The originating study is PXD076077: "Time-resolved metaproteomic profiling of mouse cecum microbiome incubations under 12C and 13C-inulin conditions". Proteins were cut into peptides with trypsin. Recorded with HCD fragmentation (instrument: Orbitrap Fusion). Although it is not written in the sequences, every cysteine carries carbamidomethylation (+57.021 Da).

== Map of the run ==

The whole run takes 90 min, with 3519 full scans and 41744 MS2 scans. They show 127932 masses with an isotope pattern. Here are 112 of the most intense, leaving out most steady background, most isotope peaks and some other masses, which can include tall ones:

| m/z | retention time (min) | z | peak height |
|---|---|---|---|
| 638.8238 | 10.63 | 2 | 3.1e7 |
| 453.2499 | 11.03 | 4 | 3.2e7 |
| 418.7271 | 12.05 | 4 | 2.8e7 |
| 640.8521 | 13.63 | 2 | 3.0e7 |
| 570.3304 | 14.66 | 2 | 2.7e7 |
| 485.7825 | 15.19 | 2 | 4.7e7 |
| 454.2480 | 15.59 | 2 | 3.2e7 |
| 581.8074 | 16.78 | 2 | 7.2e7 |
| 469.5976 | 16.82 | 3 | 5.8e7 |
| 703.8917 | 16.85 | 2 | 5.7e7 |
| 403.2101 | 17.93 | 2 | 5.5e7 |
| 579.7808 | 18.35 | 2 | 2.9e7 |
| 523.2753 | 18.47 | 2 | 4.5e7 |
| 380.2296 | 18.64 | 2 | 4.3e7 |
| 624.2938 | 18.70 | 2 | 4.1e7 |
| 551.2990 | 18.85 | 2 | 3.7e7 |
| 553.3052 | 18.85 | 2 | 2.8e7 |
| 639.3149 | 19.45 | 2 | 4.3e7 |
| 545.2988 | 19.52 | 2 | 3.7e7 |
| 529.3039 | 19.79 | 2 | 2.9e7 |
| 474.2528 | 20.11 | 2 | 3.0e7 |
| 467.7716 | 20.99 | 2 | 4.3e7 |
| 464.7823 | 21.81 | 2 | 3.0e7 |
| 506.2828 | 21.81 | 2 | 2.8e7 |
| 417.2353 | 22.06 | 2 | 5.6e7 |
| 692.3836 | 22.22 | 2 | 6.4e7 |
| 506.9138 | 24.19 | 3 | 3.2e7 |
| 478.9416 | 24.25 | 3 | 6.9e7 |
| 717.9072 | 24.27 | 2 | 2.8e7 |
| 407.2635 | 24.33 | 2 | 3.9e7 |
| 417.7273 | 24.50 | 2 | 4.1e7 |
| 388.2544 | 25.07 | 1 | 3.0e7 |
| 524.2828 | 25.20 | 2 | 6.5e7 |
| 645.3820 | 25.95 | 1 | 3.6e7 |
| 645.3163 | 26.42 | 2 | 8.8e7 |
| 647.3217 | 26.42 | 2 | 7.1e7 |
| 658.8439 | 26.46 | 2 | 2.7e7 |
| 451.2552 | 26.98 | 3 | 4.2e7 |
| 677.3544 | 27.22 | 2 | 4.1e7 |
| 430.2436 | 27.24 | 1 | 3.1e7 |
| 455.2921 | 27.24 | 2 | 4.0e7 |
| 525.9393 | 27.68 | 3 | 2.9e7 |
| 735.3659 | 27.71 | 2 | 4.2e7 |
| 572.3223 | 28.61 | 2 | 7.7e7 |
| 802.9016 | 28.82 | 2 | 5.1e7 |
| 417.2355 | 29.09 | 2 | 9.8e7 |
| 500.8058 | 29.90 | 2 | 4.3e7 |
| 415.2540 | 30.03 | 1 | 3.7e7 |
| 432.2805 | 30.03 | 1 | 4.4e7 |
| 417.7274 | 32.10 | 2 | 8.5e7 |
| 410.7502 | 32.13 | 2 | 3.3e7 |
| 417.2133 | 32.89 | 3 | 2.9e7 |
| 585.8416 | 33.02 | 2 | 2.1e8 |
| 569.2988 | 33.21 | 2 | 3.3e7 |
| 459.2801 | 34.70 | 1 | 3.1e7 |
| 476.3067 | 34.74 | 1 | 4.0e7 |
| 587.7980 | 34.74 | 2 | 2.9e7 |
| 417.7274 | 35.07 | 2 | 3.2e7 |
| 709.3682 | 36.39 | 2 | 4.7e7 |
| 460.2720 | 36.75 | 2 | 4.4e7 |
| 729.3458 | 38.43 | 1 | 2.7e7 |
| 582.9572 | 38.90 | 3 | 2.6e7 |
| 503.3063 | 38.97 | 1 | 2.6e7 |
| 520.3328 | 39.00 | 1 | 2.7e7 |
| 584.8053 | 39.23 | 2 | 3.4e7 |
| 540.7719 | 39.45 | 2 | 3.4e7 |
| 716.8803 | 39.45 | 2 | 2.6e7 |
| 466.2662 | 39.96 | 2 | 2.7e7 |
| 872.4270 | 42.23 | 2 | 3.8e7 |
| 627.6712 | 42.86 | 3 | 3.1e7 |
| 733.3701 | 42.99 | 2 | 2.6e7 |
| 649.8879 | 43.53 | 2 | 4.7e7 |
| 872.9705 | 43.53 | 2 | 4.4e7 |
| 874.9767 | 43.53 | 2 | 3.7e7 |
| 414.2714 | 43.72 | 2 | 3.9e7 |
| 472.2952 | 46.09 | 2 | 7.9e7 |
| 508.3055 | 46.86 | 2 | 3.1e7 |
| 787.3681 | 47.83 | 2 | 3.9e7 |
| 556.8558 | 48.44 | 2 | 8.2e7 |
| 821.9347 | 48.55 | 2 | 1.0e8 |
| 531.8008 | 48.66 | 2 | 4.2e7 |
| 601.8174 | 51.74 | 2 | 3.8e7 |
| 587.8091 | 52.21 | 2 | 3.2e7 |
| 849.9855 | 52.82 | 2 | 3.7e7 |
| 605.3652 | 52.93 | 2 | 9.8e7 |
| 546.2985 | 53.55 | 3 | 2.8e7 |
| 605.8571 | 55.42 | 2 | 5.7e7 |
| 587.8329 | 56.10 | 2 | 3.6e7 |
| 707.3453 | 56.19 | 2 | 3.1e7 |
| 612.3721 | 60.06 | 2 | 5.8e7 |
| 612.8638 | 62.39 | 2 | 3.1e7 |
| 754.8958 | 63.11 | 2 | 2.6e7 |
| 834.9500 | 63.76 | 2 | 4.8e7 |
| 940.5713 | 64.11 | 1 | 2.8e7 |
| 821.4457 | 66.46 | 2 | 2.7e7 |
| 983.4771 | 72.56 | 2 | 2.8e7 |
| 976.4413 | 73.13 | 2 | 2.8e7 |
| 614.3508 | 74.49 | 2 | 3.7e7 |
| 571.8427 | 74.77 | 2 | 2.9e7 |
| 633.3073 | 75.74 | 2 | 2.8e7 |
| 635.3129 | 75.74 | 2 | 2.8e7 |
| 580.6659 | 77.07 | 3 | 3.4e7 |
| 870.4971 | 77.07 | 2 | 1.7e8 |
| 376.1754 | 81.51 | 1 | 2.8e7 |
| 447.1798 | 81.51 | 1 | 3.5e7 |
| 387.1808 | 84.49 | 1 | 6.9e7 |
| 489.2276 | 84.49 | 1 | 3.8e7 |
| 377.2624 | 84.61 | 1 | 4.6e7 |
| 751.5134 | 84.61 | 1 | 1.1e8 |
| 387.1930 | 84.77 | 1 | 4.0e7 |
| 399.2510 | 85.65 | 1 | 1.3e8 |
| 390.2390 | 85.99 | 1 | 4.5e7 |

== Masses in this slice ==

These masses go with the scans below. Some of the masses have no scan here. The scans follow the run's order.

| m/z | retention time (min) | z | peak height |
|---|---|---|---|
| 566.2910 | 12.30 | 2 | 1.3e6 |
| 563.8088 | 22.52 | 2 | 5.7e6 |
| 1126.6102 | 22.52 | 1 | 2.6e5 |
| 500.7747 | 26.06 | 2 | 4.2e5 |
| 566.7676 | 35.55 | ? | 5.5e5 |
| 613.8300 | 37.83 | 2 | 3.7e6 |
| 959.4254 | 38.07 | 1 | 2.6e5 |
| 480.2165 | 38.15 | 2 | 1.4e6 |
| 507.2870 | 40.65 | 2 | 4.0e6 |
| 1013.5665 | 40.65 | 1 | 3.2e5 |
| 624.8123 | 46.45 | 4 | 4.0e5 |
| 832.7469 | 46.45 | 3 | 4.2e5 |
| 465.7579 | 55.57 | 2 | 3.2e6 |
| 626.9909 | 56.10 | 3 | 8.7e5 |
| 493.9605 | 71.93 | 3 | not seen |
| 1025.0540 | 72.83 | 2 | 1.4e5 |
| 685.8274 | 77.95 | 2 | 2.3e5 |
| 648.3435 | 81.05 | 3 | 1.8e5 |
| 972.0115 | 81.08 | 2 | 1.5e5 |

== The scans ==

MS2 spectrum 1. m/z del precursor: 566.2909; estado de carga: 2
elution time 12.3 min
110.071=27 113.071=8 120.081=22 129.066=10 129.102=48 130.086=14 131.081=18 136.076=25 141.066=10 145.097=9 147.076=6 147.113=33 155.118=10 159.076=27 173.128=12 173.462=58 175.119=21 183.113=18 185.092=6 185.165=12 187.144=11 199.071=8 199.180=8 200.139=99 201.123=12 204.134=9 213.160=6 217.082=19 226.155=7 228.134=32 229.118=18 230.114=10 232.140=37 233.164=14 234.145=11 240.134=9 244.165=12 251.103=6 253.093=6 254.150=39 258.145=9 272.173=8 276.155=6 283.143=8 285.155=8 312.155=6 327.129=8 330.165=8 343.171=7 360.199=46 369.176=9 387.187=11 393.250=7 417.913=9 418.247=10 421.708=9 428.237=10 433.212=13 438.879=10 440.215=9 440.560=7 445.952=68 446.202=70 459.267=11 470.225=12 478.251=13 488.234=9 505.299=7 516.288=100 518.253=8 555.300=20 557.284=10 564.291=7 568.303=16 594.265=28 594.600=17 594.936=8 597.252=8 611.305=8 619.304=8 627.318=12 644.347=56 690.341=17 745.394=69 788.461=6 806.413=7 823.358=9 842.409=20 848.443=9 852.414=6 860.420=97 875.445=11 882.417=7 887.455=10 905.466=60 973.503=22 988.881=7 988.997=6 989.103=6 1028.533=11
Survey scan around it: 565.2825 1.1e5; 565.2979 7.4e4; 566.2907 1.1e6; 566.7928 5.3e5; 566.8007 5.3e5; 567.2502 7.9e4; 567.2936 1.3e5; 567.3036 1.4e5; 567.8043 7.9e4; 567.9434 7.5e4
ID: GTLDTQGVNAR (confident)
Labelled peaks: {"y1": 175.12, "y3": 360.20, "y4": 459.27, "y5": 516.29, "y6": 644.35, "y7": 745.39, "y8": 860.42, "y9": 973.50, "b2": 159.08, "b4": 387.19, "b5": 488.23, "y3-NH3": 343.17, "y6-NH3": 627.32, "y8-H2O": 842.41, "y8-H2O 2+": 421.71, "y9-H2O 2+": 478.25, "b2-H2O": 141.07, "b3-H2O": 254.15, "b4-H2O": 369.18, "b5-H2O": 470.23, "a2": 131.08, "a3": 244.17, "parent-H2O 2+": 557.28, "QGV internal": 285.16, "TLD-H2O internal": 312.16, "TLD internal": 330.17}

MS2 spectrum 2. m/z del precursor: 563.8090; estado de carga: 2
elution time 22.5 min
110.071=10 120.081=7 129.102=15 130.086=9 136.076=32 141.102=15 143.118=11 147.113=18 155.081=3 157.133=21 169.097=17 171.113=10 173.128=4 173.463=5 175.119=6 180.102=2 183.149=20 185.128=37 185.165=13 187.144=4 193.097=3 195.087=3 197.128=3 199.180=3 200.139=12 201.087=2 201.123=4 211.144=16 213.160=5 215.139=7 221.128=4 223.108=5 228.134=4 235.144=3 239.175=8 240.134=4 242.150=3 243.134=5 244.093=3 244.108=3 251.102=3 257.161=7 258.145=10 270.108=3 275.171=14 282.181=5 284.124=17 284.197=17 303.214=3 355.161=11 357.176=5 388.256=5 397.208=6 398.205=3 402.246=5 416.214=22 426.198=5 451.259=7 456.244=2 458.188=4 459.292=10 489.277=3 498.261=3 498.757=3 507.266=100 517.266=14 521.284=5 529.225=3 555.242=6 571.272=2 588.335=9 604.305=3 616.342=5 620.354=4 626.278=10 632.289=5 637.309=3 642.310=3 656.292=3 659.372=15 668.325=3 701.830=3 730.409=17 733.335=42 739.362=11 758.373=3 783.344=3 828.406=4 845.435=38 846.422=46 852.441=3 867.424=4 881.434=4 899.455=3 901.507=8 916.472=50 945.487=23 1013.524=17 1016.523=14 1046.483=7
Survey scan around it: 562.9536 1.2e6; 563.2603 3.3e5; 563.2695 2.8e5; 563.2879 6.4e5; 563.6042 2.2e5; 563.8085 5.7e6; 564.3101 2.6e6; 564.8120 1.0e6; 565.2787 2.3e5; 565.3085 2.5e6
ID: LPADAAEAIQK (confident)
Labelled peaks: {"y1": 147.11, "y2": 275.17, "y3": 388.26, "y4": 459.29, "y5": 588.34, "y6": 659.37, "y7": 730.41, "y8": 845.44, "y9": 916.47, "y10": 1013.52, "y10 2+": 507.27, "b2": 211.14, "b3": 282.18, "b4": 397.21, "b7": 668.33, "b8": 739.36, "b9": 852.44, "y1-H2O": 129.10, "y1-NH3": 130.09, "y2-H2O": 257.16, "y2-NH3": 258.15, "y8-NH3": 828.41, "y9-NH3": 899.46, "y10-H2O 2+": 498.26, "y10-NH3 2+": 498.76, "a2": 183.15, "PAD internal": 284.12, "PADA internal": 355.16, "PADAA internal": 426.20, "PADAAE internal": 555.24}

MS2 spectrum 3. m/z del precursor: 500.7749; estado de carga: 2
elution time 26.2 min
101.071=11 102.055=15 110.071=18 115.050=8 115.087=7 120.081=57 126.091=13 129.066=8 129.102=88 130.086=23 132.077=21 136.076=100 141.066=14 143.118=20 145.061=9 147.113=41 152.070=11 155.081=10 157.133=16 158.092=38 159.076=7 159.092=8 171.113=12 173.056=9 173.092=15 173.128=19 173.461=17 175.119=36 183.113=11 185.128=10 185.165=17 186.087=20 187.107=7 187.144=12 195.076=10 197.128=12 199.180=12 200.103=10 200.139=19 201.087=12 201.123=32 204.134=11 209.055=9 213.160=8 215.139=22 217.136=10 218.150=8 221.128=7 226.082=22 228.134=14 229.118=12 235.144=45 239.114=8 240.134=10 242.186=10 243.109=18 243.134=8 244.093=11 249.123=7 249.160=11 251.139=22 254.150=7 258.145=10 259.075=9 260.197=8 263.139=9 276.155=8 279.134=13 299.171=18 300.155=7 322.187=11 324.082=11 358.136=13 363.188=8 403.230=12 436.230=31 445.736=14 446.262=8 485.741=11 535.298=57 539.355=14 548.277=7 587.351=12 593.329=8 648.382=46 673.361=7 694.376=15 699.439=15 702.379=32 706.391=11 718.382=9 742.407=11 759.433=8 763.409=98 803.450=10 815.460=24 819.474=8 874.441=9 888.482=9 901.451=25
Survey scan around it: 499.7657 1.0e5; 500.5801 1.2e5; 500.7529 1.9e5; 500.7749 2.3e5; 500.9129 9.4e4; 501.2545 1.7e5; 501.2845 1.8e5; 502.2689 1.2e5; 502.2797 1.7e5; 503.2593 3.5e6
ID: NALDAINAAK (probable)
Labelled peaks: {"y1": 147.11, "y2": 218.15, "y4": 403.23, "y6": 587.35, "y7": 702.38, "y8": 815.46, "b2": 186.09, "b3": 299.17, "y1-H2O": 129.10, "y1-NH3": 130.09, "y2-H2O": 200.14, "y2-NH3": 201.12, "a2": 158.09}

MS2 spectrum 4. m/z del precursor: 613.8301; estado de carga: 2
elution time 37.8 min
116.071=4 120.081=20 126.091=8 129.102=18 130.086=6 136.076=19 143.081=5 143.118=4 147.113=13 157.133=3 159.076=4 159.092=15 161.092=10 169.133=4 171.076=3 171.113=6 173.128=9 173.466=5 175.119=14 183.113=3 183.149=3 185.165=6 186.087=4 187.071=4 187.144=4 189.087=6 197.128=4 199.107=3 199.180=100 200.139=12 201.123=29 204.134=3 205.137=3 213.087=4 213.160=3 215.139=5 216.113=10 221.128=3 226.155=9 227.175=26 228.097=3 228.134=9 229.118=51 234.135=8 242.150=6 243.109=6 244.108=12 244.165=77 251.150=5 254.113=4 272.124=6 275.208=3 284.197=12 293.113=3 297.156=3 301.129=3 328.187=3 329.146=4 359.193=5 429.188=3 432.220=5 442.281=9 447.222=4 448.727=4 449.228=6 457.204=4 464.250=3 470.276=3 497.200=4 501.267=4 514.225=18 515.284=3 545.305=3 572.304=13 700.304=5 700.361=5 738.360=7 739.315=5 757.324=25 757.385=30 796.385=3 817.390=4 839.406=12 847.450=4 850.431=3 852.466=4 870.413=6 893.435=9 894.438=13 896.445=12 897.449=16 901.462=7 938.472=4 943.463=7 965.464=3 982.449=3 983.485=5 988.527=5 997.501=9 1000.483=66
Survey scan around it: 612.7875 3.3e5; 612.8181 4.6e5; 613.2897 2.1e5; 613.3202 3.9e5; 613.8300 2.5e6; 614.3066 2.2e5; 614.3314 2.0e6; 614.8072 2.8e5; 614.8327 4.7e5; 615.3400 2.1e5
ID: LIGWGQGGVDPK (confident)
Labelled peaks: {"y1": 147.11, "y2": 244.17, "y3": 359.19, "y5": 515.28, "y6": 572.30, "y7": 700.36, "y8": 757.39, "y9": 943.46, "y10": 1000.48, "b2": 227.18, "b3": 284.20, "b4": 470.28, "y1-H2O": 129.10, "y1-NH3": 130.09, "y2-H2O": 226.16, "a2": 199.18, "a4": 442.28, "GQG internal": 243.11, "GVD internal": 272.12, "GWG internal": 301.13, "GGVD internal": 329.15, "GWGQ internal": 429.19, "W immonium": 159.09}

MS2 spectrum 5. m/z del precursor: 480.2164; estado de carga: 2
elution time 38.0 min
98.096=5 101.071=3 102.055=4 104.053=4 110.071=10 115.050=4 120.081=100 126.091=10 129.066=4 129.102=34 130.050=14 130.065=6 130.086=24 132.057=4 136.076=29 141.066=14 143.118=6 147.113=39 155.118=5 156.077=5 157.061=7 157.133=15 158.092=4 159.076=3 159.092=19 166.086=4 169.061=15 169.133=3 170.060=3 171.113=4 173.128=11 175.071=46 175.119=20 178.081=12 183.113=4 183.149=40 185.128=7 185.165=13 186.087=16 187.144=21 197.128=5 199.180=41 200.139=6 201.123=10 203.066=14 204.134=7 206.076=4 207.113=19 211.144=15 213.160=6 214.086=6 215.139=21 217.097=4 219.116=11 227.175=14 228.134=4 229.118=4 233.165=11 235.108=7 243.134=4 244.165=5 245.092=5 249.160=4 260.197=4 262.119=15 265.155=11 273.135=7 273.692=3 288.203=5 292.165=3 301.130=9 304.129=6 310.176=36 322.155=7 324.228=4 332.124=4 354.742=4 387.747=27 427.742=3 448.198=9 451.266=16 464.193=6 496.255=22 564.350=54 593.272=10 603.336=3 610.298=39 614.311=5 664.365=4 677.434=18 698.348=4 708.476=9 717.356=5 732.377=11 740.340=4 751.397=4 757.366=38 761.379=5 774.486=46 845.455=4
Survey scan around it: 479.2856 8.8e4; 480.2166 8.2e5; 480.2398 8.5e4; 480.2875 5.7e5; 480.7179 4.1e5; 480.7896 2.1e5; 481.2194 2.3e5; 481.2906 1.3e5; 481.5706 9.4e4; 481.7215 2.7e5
ID: DSFNWYK (confident)
Labelled peaks: {"y1": 147.11, "y2": 310.18, "y3": 496.26, "y4": 610.30, "y5": 757.37, "b2": 203.07, "y1-H2O": 129.10, "y1-NH3": 130.09, "y2-H2O": 292.17, "y4-NH3": 593.27, "y5-NH3": 740.34, "b3-H2O": 332.12, "a2": 175.07, "FNW internal": 448.20, "NWY internal": 464.19, "F immonium": 120.08, "Y immonium": 136.08, "W immonium": 159.09}

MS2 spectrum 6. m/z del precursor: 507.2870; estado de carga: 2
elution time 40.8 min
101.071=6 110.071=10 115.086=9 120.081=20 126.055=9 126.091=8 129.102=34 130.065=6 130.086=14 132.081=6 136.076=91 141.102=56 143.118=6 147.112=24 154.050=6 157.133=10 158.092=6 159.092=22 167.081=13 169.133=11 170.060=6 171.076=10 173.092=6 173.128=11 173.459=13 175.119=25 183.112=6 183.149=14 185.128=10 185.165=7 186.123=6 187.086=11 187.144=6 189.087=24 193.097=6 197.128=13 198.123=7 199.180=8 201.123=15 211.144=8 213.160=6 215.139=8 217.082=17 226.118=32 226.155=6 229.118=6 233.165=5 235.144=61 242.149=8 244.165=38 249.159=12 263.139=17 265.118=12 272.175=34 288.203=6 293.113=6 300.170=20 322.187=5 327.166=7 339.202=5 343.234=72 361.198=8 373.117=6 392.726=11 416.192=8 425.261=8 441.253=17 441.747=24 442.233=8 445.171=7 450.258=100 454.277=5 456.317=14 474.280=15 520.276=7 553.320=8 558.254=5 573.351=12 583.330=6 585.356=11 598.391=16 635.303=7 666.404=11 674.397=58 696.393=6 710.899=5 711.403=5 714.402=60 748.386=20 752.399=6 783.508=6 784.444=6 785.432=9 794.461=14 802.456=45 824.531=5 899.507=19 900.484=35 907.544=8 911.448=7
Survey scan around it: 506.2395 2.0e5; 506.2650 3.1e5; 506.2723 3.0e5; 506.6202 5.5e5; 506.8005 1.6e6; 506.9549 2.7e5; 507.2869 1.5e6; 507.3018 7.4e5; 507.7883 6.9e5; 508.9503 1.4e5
ID: IWEEIPVK (probable)
Labelled peaks: {"y1": 147.11, "y3": 343.23, "y4": 456.32, "y5": 585.36, "y6": 714.40, "y7": 900.48, "b2": 300.17, "b4": 558.25, "y1-H2O": 129.10, "y1-NH3": 130.09, "y6-H2O": 696.39, "y7-NH3 2+": 442.23, "a2": 272.18, "WEE internal": 445.17, "W immonium": 159.09}

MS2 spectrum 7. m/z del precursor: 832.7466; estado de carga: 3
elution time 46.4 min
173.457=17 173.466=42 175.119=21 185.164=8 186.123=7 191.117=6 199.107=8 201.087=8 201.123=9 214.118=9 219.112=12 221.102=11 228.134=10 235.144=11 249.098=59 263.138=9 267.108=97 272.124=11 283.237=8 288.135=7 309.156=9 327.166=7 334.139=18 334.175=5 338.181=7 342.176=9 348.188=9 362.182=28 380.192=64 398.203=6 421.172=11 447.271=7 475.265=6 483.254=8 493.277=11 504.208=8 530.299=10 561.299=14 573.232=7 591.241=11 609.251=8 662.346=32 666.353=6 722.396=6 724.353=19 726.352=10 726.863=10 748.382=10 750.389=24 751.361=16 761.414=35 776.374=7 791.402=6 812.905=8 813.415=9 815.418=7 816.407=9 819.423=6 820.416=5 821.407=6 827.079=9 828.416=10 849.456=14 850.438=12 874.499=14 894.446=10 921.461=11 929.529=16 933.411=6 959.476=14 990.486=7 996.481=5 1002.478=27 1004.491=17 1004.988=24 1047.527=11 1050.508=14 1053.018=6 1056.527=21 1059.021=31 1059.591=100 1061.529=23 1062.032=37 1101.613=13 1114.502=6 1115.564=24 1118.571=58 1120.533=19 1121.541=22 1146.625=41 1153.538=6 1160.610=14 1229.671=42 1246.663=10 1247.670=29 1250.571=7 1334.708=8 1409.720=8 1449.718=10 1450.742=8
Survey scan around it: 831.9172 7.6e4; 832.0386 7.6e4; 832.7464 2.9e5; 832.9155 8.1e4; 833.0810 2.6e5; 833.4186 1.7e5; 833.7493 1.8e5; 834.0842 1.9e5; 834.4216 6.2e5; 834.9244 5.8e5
ID: EHIISEYSQYKDEIVTGTVER (confident)
Labelled peaks: {"y1": 175.12, "y5": 561.30, "y6": 662.35, "y7": 761.41, "y8": 874.50, "y10": 1118.57, "y11": 1246.66, "y12": 1409.72, "y14 2+": 812.91, "y15 2+": 894.45, "y17 2+": 1002.48, "y18 2+": 1059.02, "y19 2+": 1115.56, "b2": 267.11, "b3": 380.19, "b4": 493.28, "b10": 1250.57, "y18-NH3 2+": 1050.51, "b2-H2O": 249.10, "b3-H2O": 362.18, "b4-H2O": 475.27}

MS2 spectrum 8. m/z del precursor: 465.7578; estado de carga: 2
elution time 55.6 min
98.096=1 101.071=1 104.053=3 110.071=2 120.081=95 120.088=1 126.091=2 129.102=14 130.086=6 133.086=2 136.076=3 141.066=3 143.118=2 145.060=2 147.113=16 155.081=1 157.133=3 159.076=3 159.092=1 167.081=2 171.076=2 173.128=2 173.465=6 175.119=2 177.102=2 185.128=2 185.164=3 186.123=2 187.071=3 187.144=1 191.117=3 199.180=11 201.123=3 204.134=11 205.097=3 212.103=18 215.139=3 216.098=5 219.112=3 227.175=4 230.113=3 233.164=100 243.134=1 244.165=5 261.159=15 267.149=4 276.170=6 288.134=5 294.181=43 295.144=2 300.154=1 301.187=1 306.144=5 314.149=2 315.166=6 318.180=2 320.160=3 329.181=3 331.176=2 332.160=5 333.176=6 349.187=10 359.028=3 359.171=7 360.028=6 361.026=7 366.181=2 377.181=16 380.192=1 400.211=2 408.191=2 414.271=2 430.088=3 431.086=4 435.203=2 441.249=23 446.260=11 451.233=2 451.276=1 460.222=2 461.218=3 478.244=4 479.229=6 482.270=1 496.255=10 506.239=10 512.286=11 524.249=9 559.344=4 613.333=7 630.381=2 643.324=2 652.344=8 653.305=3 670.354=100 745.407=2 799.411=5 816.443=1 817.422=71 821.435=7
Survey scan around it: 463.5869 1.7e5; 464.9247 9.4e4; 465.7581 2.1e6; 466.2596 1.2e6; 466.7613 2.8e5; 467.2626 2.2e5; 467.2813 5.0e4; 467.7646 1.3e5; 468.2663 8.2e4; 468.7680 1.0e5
ID: IFGTAFFK (confident)
Labelled peaks: {"y1": 147.11, "y2": 294.18, "y3": 441.25, "y4": 512.29, "y5": 613.33, "y6": 670.35, "y7": 817.42, "b2": 261.16, "b3": 318.18, "y1-H2O": 129.10, "y1-NH3": 130.09, "y2-H2O": 276.17, "y6-H2O": 652.34, "y7-H2O": 799.41, "y7-H2O 2+": 400.21, "a2": 233.16, "GT-H2O internal": 141.07, "GT internal": 159.08, "FG-CO internal": 177.10, "AF-CO internal": 191.12, "FG internal": 205.10, "GTA-H2O internal": 212.10, "AF internal": 219.11, "GTA internal": 230.11, "FF-CO internal": 267.15, "FGT-H2O internal": 288.13, "FF internal": 295.14, "FGT internal": 306.14, "TAF internal": 320.16, "AFF internal": 366.18, "FGTA internal": 377.18, "F immonium": 120.08}

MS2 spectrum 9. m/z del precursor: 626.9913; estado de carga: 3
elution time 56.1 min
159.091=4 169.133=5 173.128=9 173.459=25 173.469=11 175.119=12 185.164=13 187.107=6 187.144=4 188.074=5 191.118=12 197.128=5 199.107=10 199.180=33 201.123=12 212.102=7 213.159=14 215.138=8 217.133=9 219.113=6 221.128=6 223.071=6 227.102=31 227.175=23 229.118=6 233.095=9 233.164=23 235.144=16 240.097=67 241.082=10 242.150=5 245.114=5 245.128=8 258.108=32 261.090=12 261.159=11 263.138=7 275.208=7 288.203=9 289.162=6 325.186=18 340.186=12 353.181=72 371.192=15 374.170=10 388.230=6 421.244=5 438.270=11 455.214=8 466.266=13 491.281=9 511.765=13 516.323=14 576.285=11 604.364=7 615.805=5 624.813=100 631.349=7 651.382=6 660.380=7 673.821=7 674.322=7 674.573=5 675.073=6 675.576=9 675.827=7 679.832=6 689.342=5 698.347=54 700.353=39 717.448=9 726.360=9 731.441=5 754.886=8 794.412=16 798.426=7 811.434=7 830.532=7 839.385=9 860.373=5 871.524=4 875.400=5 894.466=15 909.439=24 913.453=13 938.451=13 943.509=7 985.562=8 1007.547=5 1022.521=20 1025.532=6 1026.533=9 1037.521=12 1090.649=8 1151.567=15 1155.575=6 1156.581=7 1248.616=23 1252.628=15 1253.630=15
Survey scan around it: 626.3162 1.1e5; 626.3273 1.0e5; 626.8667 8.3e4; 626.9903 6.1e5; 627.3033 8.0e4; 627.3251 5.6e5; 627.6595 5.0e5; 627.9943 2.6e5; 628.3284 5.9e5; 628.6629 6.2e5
ID: EQLIFPEIDYDKVNR (confident)
Labelled peaks: {"y1": 175.12, "y2": 289.16, "y3": 388.23, "y4": 516.32, "y6": 794.41, "y7": 909.44, "y8": 1022.52, "y8 2+": 511.77, "y9": 1151.57, "y9 2+": 576.29, "y10 2+": 624.81, "y11 2+": 698.35, "y12 2+": 754.89, "y13 2+": 811.43, "b2": 258.11, "b3": 371.19, "b5": 631.35, "b10": 1248.62, "y10-H2O 2+": 615.81, "y11-H2O 2+": 689.34, "b2-H2O": 240.10, "b2-NH3": 241.08, "b3-H2O": 353.18, "b4-H2O": 466.27, "PE-CO internal": 199.11, "LI-CO internal": 199.18, "ID-CO internal": 201.12, "FP-CO internal": 217.13, "PE internal": 227.10, "LI internal": 227.18, "ID internal": 229.12, "IF-CO internal": 233.16, "QL internal": 242.15, "FP internal": 245.13, "IF internal": 261.16, "PEI internal": 340.19, "FPE internal": 374.17, "PEID internal": 455.21}

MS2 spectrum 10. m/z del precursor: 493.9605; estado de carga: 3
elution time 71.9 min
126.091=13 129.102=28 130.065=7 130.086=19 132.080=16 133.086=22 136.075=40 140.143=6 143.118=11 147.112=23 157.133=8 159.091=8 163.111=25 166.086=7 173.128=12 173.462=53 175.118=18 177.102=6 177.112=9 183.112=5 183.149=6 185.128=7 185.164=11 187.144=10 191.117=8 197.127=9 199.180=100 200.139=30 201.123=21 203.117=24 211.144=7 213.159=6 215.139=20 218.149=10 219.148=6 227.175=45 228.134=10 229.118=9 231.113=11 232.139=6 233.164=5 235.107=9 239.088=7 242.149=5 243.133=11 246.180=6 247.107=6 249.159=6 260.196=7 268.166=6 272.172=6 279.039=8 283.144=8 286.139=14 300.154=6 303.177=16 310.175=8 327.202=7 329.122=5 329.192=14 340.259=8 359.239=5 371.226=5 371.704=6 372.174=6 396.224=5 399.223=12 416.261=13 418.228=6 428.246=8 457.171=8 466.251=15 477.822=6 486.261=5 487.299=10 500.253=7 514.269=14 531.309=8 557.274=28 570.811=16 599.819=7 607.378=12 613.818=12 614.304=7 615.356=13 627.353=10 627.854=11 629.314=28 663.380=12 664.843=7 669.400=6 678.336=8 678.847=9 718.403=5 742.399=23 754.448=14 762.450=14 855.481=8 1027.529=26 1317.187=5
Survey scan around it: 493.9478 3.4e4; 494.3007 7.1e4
ID: LLLLGDILYHGPR (unlikely); alternatively LLLLGDLLYHGPR (unlikely); alternatively LIILGDILYHGPR (unlikely); alternatively LILLGDLLYHGPR (unlikely)
Labelled peaks for the first candidate: {"y1": 175.12, "y2": 272.17, "y3": 329.19, "y4": 466.25, "y5": 629.31, "y6": 742.40, "y6 2+": 371.70, "y7": 855.48, "y7 2+": 428.25, "y9": 1027.53, "y9 2+": 514.27, "y10 2+": 570.81, "y11 2+": 627.35, "b2": 227.18, "b3": 340.26, "b6-H2O": 607.38, "a2": 199.18, "LGD internal": 286.14, "LLGD internal": 399.22, "Y immonium": 136.08, "y11 2+ isotope": 627.85}

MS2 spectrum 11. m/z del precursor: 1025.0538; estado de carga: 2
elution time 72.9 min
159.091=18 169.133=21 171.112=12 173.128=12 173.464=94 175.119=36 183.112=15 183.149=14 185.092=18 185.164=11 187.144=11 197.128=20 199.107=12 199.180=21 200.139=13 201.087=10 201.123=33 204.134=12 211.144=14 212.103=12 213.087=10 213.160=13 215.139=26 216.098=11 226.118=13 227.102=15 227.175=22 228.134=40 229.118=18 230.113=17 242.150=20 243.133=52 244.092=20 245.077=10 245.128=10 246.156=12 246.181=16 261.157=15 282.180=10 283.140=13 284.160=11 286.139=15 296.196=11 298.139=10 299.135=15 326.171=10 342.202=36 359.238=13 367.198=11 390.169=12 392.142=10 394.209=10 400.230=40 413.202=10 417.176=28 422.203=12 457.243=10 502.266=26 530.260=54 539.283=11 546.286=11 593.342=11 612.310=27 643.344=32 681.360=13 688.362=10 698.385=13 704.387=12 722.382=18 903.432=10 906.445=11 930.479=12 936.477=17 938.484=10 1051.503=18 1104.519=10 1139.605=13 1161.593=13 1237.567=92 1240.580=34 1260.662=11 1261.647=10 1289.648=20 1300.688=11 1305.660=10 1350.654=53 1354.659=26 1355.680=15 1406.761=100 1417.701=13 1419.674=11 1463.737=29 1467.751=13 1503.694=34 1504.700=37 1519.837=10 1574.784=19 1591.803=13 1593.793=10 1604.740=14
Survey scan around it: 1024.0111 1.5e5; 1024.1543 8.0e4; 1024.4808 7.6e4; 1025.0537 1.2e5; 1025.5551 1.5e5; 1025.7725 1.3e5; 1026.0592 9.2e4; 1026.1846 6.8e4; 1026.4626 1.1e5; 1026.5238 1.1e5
ID: DPFGLIPVALGHEGTGEIVK (probable)
Labelled peaks: {"y2": 246.18, "y11": 1139.61, "y14": 1406.76, "y15": 1519.84, "b2": 213.09, "b4": 417.18, "b5": 530.26, "b6": 643.34, "b7-H2O": 722.38, "a2": 185.09, "a5": 502.27}

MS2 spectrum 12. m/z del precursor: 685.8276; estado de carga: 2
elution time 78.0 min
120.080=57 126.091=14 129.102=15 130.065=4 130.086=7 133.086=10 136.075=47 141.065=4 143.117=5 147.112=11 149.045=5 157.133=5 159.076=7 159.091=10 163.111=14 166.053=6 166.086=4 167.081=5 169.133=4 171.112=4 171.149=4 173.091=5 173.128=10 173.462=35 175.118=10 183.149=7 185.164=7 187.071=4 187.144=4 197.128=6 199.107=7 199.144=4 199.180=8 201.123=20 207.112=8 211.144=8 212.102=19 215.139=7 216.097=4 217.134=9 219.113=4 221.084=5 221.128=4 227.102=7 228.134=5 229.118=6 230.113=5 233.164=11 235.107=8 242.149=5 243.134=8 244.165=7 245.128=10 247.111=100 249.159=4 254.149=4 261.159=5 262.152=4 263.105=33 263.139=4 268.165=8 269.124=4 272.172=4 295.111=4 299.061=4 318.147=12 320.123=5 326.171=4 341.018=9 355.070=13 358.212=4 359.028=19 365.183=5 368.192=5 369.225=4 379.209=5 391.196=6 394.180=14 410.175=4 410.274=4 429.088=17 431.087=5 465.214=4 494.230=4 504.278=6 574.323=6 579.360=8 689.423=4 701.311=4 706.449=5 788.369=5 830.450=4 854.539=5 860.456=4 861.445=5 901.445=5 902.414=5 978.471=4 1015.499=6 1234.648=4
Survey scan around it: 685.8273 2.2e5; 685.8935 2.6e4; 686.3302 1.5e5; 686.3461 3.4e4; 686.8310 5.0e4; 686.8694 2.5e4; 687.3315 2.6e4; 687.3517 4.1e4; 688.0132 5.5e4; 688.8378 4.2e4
ID: ASAYGPLGIM[Oxidation]FPM (probable)
Labelled peaks: {"y2": 247.11, "y3": 394.18, "y9": 978.47, "b2": 159.08, "b3": 230.11, "b2-H2O": 141.07, "b3-H2O": 212.10, "GPL internal": 268.17, "YGP internal": 318.15, "GIM[Oxidation]F internal": 465.21, "F immonium": 120.08, "Y immonium": 136.08}

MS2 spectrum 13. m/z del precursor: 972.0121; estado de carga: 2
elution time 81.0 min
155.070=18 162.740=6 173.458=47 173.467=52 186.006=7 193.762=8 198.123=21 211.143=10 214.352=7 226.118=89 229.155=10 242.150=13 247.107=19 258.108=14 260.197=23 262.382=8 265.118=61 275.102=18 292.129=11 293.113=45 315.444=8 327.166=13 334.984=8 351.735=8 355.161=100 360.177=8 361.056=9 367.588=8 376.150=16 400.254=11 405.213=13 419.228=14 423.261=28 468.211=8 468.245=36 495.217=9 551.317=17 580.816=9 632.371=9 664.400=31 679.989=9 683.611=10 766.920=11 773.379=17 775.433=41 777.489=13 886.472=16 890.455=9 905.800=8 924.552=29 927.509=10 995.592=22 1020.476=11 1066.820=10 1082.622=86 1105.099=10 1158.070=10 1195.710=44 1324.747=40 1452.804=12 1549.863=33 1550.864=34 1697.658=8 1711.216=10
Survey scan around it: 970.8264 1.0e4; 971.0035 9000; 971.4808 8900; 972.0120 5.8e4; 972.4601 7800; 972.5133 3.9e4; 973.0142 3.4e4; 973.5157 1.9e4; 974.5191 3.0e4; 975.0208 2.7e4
ID: EYTPQEISAFILQYIK (confident)
Labelled peaks: {"y2": 260.20, "y3": 423.26, "y4": 551.32, "y5": 664.40, "y6": 777.49, "y7": 924.55, "y8": 995.59, "y9": 1082.62, "y10": 1195.71, "y11": 1324.75, "y12": 1452.80, "y13": 1549.86, "y13 2+": 775.43, "b2": 293.11, "y13-NH3 2+": 766.92, "b2-H2O": 275.10, "b3-H2O": 376.15, "a2": 265.12, "PQ-CO internal": 198.12, "PQ internal": 226.12, "LQ internal": 242.15, "QE internal": 258.11, "QY internal": 292.13, "TPQ internal": 327.17, "PQE internal": 355.16, "LQY internal": 405.21, "ISAF internal": 419.23, "PQEI internal": 468.25, "y13 isotope": 1550.86}

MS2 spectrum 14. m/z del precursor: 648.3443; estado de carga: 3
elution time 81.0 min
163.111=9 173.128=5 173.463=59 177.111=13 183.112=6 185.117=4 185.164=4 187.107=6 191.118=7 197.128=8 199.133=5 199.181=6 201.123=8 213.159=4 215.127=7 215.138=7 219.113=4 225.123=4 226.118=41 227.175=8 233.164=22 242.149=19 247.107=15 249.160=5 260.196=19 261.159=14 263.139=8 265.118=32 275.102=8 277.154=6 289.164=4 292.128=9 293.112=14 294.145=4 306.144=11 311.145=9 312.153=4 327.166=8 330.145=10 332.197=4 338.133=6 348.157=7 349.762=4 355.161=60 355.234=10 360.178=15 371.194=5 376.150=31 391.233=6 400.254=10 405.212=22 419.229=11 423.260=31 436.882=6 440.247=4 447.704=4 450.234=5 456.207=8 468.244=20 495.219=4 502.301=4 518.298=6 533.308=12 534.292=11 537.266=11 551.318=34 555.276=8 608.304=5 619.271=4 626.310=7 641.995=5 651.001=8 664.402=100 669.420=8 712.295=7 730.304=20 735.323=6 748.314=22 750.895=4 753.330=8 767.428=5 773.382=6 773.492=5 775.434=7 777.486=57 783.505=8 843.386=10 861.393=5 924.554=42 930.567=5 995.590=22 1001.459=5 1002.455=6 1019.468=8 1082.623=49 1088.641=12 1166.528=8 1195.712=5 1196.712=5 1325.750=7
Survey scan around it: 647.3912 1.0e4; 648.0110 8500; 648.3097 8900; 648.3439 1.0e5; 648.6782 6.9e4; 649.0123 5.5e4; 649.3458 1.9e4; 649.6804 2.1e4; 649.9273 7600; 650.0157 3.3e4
Same neutral mass as scan 13, in a different charge state and at about the same time. Shared peaks include scan 13's y4, y5, y6, y7, y8, y9, y10 and y13 2+.
ID: EYTPQEISAFILQYIK (confident)
Labelled peaks: {"y2": 260.20, "y3": 423.26, "y4": 551.32, "y5": 664.40, "y6": 777.49, "y7": 924.55, "y8": 995.59, "y9": 1082.62, "y10": 1195.71, "y13 2+": 775.43, "b2": 293.11, "b5": 619.27, "b6": 748.31, "b7": 861.39, "b9": 1019.47, "b10": 1166.53, "y4-H2O": 533.31, "y4-NH3": 534.29, "b2-H2O": 275.10, "b3-H2O": 376.15, "b6-H2O": 730.30, "b7-H2O": 843.39, "b9-H2O": 1001.46, "a2": 265.12, "IS-CO internal": 173.13, "IS-H2O internal": 183.11, "AF-CO internal": 191.12, "IL-CO internal": 199.18, "IS internal": 201.12, "AF internal": 219.11, "PQ internal": 226.12, "IL internal": 227.18, "FI-CO internal": 233.16, "LQ internal": 242.15, "YI-CO internal": 249.16, "FI internal": 261.16, "YI internal": 277.15, "QY internal": 292.13, "SAF internal": 306.14, "TPQ internal": 327.17, "AFI internal": 332.20, "PQE internal": 355.16, "ILQ internal": 355.23, "QEI internal": 371.19, "LQY internal": 405.21, "ISAF internal": 419.23, "TPQE internal": 456.21, "PQEI internal": 468.24, "FILQ internal": 502.30, "ILQY internal": 518.30, "PQEIS internal": 555.28, "PQEISA internal": 626.31, "b9-H2O isotope": 1002.46, "y10 isotope": 1196.71}

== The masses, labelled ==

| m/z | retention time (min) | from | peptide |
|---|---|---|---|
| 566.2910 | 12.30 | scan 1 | GTLDTQGVNAR |
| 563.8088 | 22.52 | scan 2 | LPADAAEAIQK |
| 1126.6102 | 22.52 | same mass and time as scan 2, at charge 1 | LPADAAEAIQK |
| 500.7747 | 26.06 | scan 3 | NALDAINAAK |
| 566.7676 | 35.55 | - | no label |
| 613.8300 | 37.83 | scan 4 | LIGWGQGGVDPK |
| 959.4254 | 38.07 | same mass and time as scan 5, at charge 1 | DSFNWYK |
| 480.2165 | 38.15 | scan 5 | DSFNWYK |
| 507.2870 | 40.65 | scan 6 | IWEEIPVK |
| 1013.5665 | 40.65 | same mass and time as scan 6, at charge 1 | IWEEIPVK |
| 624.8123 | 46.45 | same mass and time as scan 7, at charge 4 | EHIISEYSQYKDEIVTGTVER |
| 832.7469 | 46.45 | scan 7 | EHIISEYSQYKDEIVTGTVER |
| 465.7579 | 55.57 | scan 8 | IFGTAFFK |
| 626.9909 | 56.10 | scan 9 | EQLIFPEIDYDKVNR |
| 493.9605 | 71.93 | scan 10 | LLLLGDILYHGPR (only a guess) |
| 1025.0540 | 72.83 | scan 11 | DPFGLIPVALGHEGTGEIVK |
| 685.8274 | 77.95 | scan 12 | ASAYGPLGIM[Oxidation]FPM |
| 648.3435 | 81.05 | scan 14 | EYTPQEISAFILQYIK |
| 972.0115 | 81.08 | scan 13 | EYTPQEISAFILQYIK |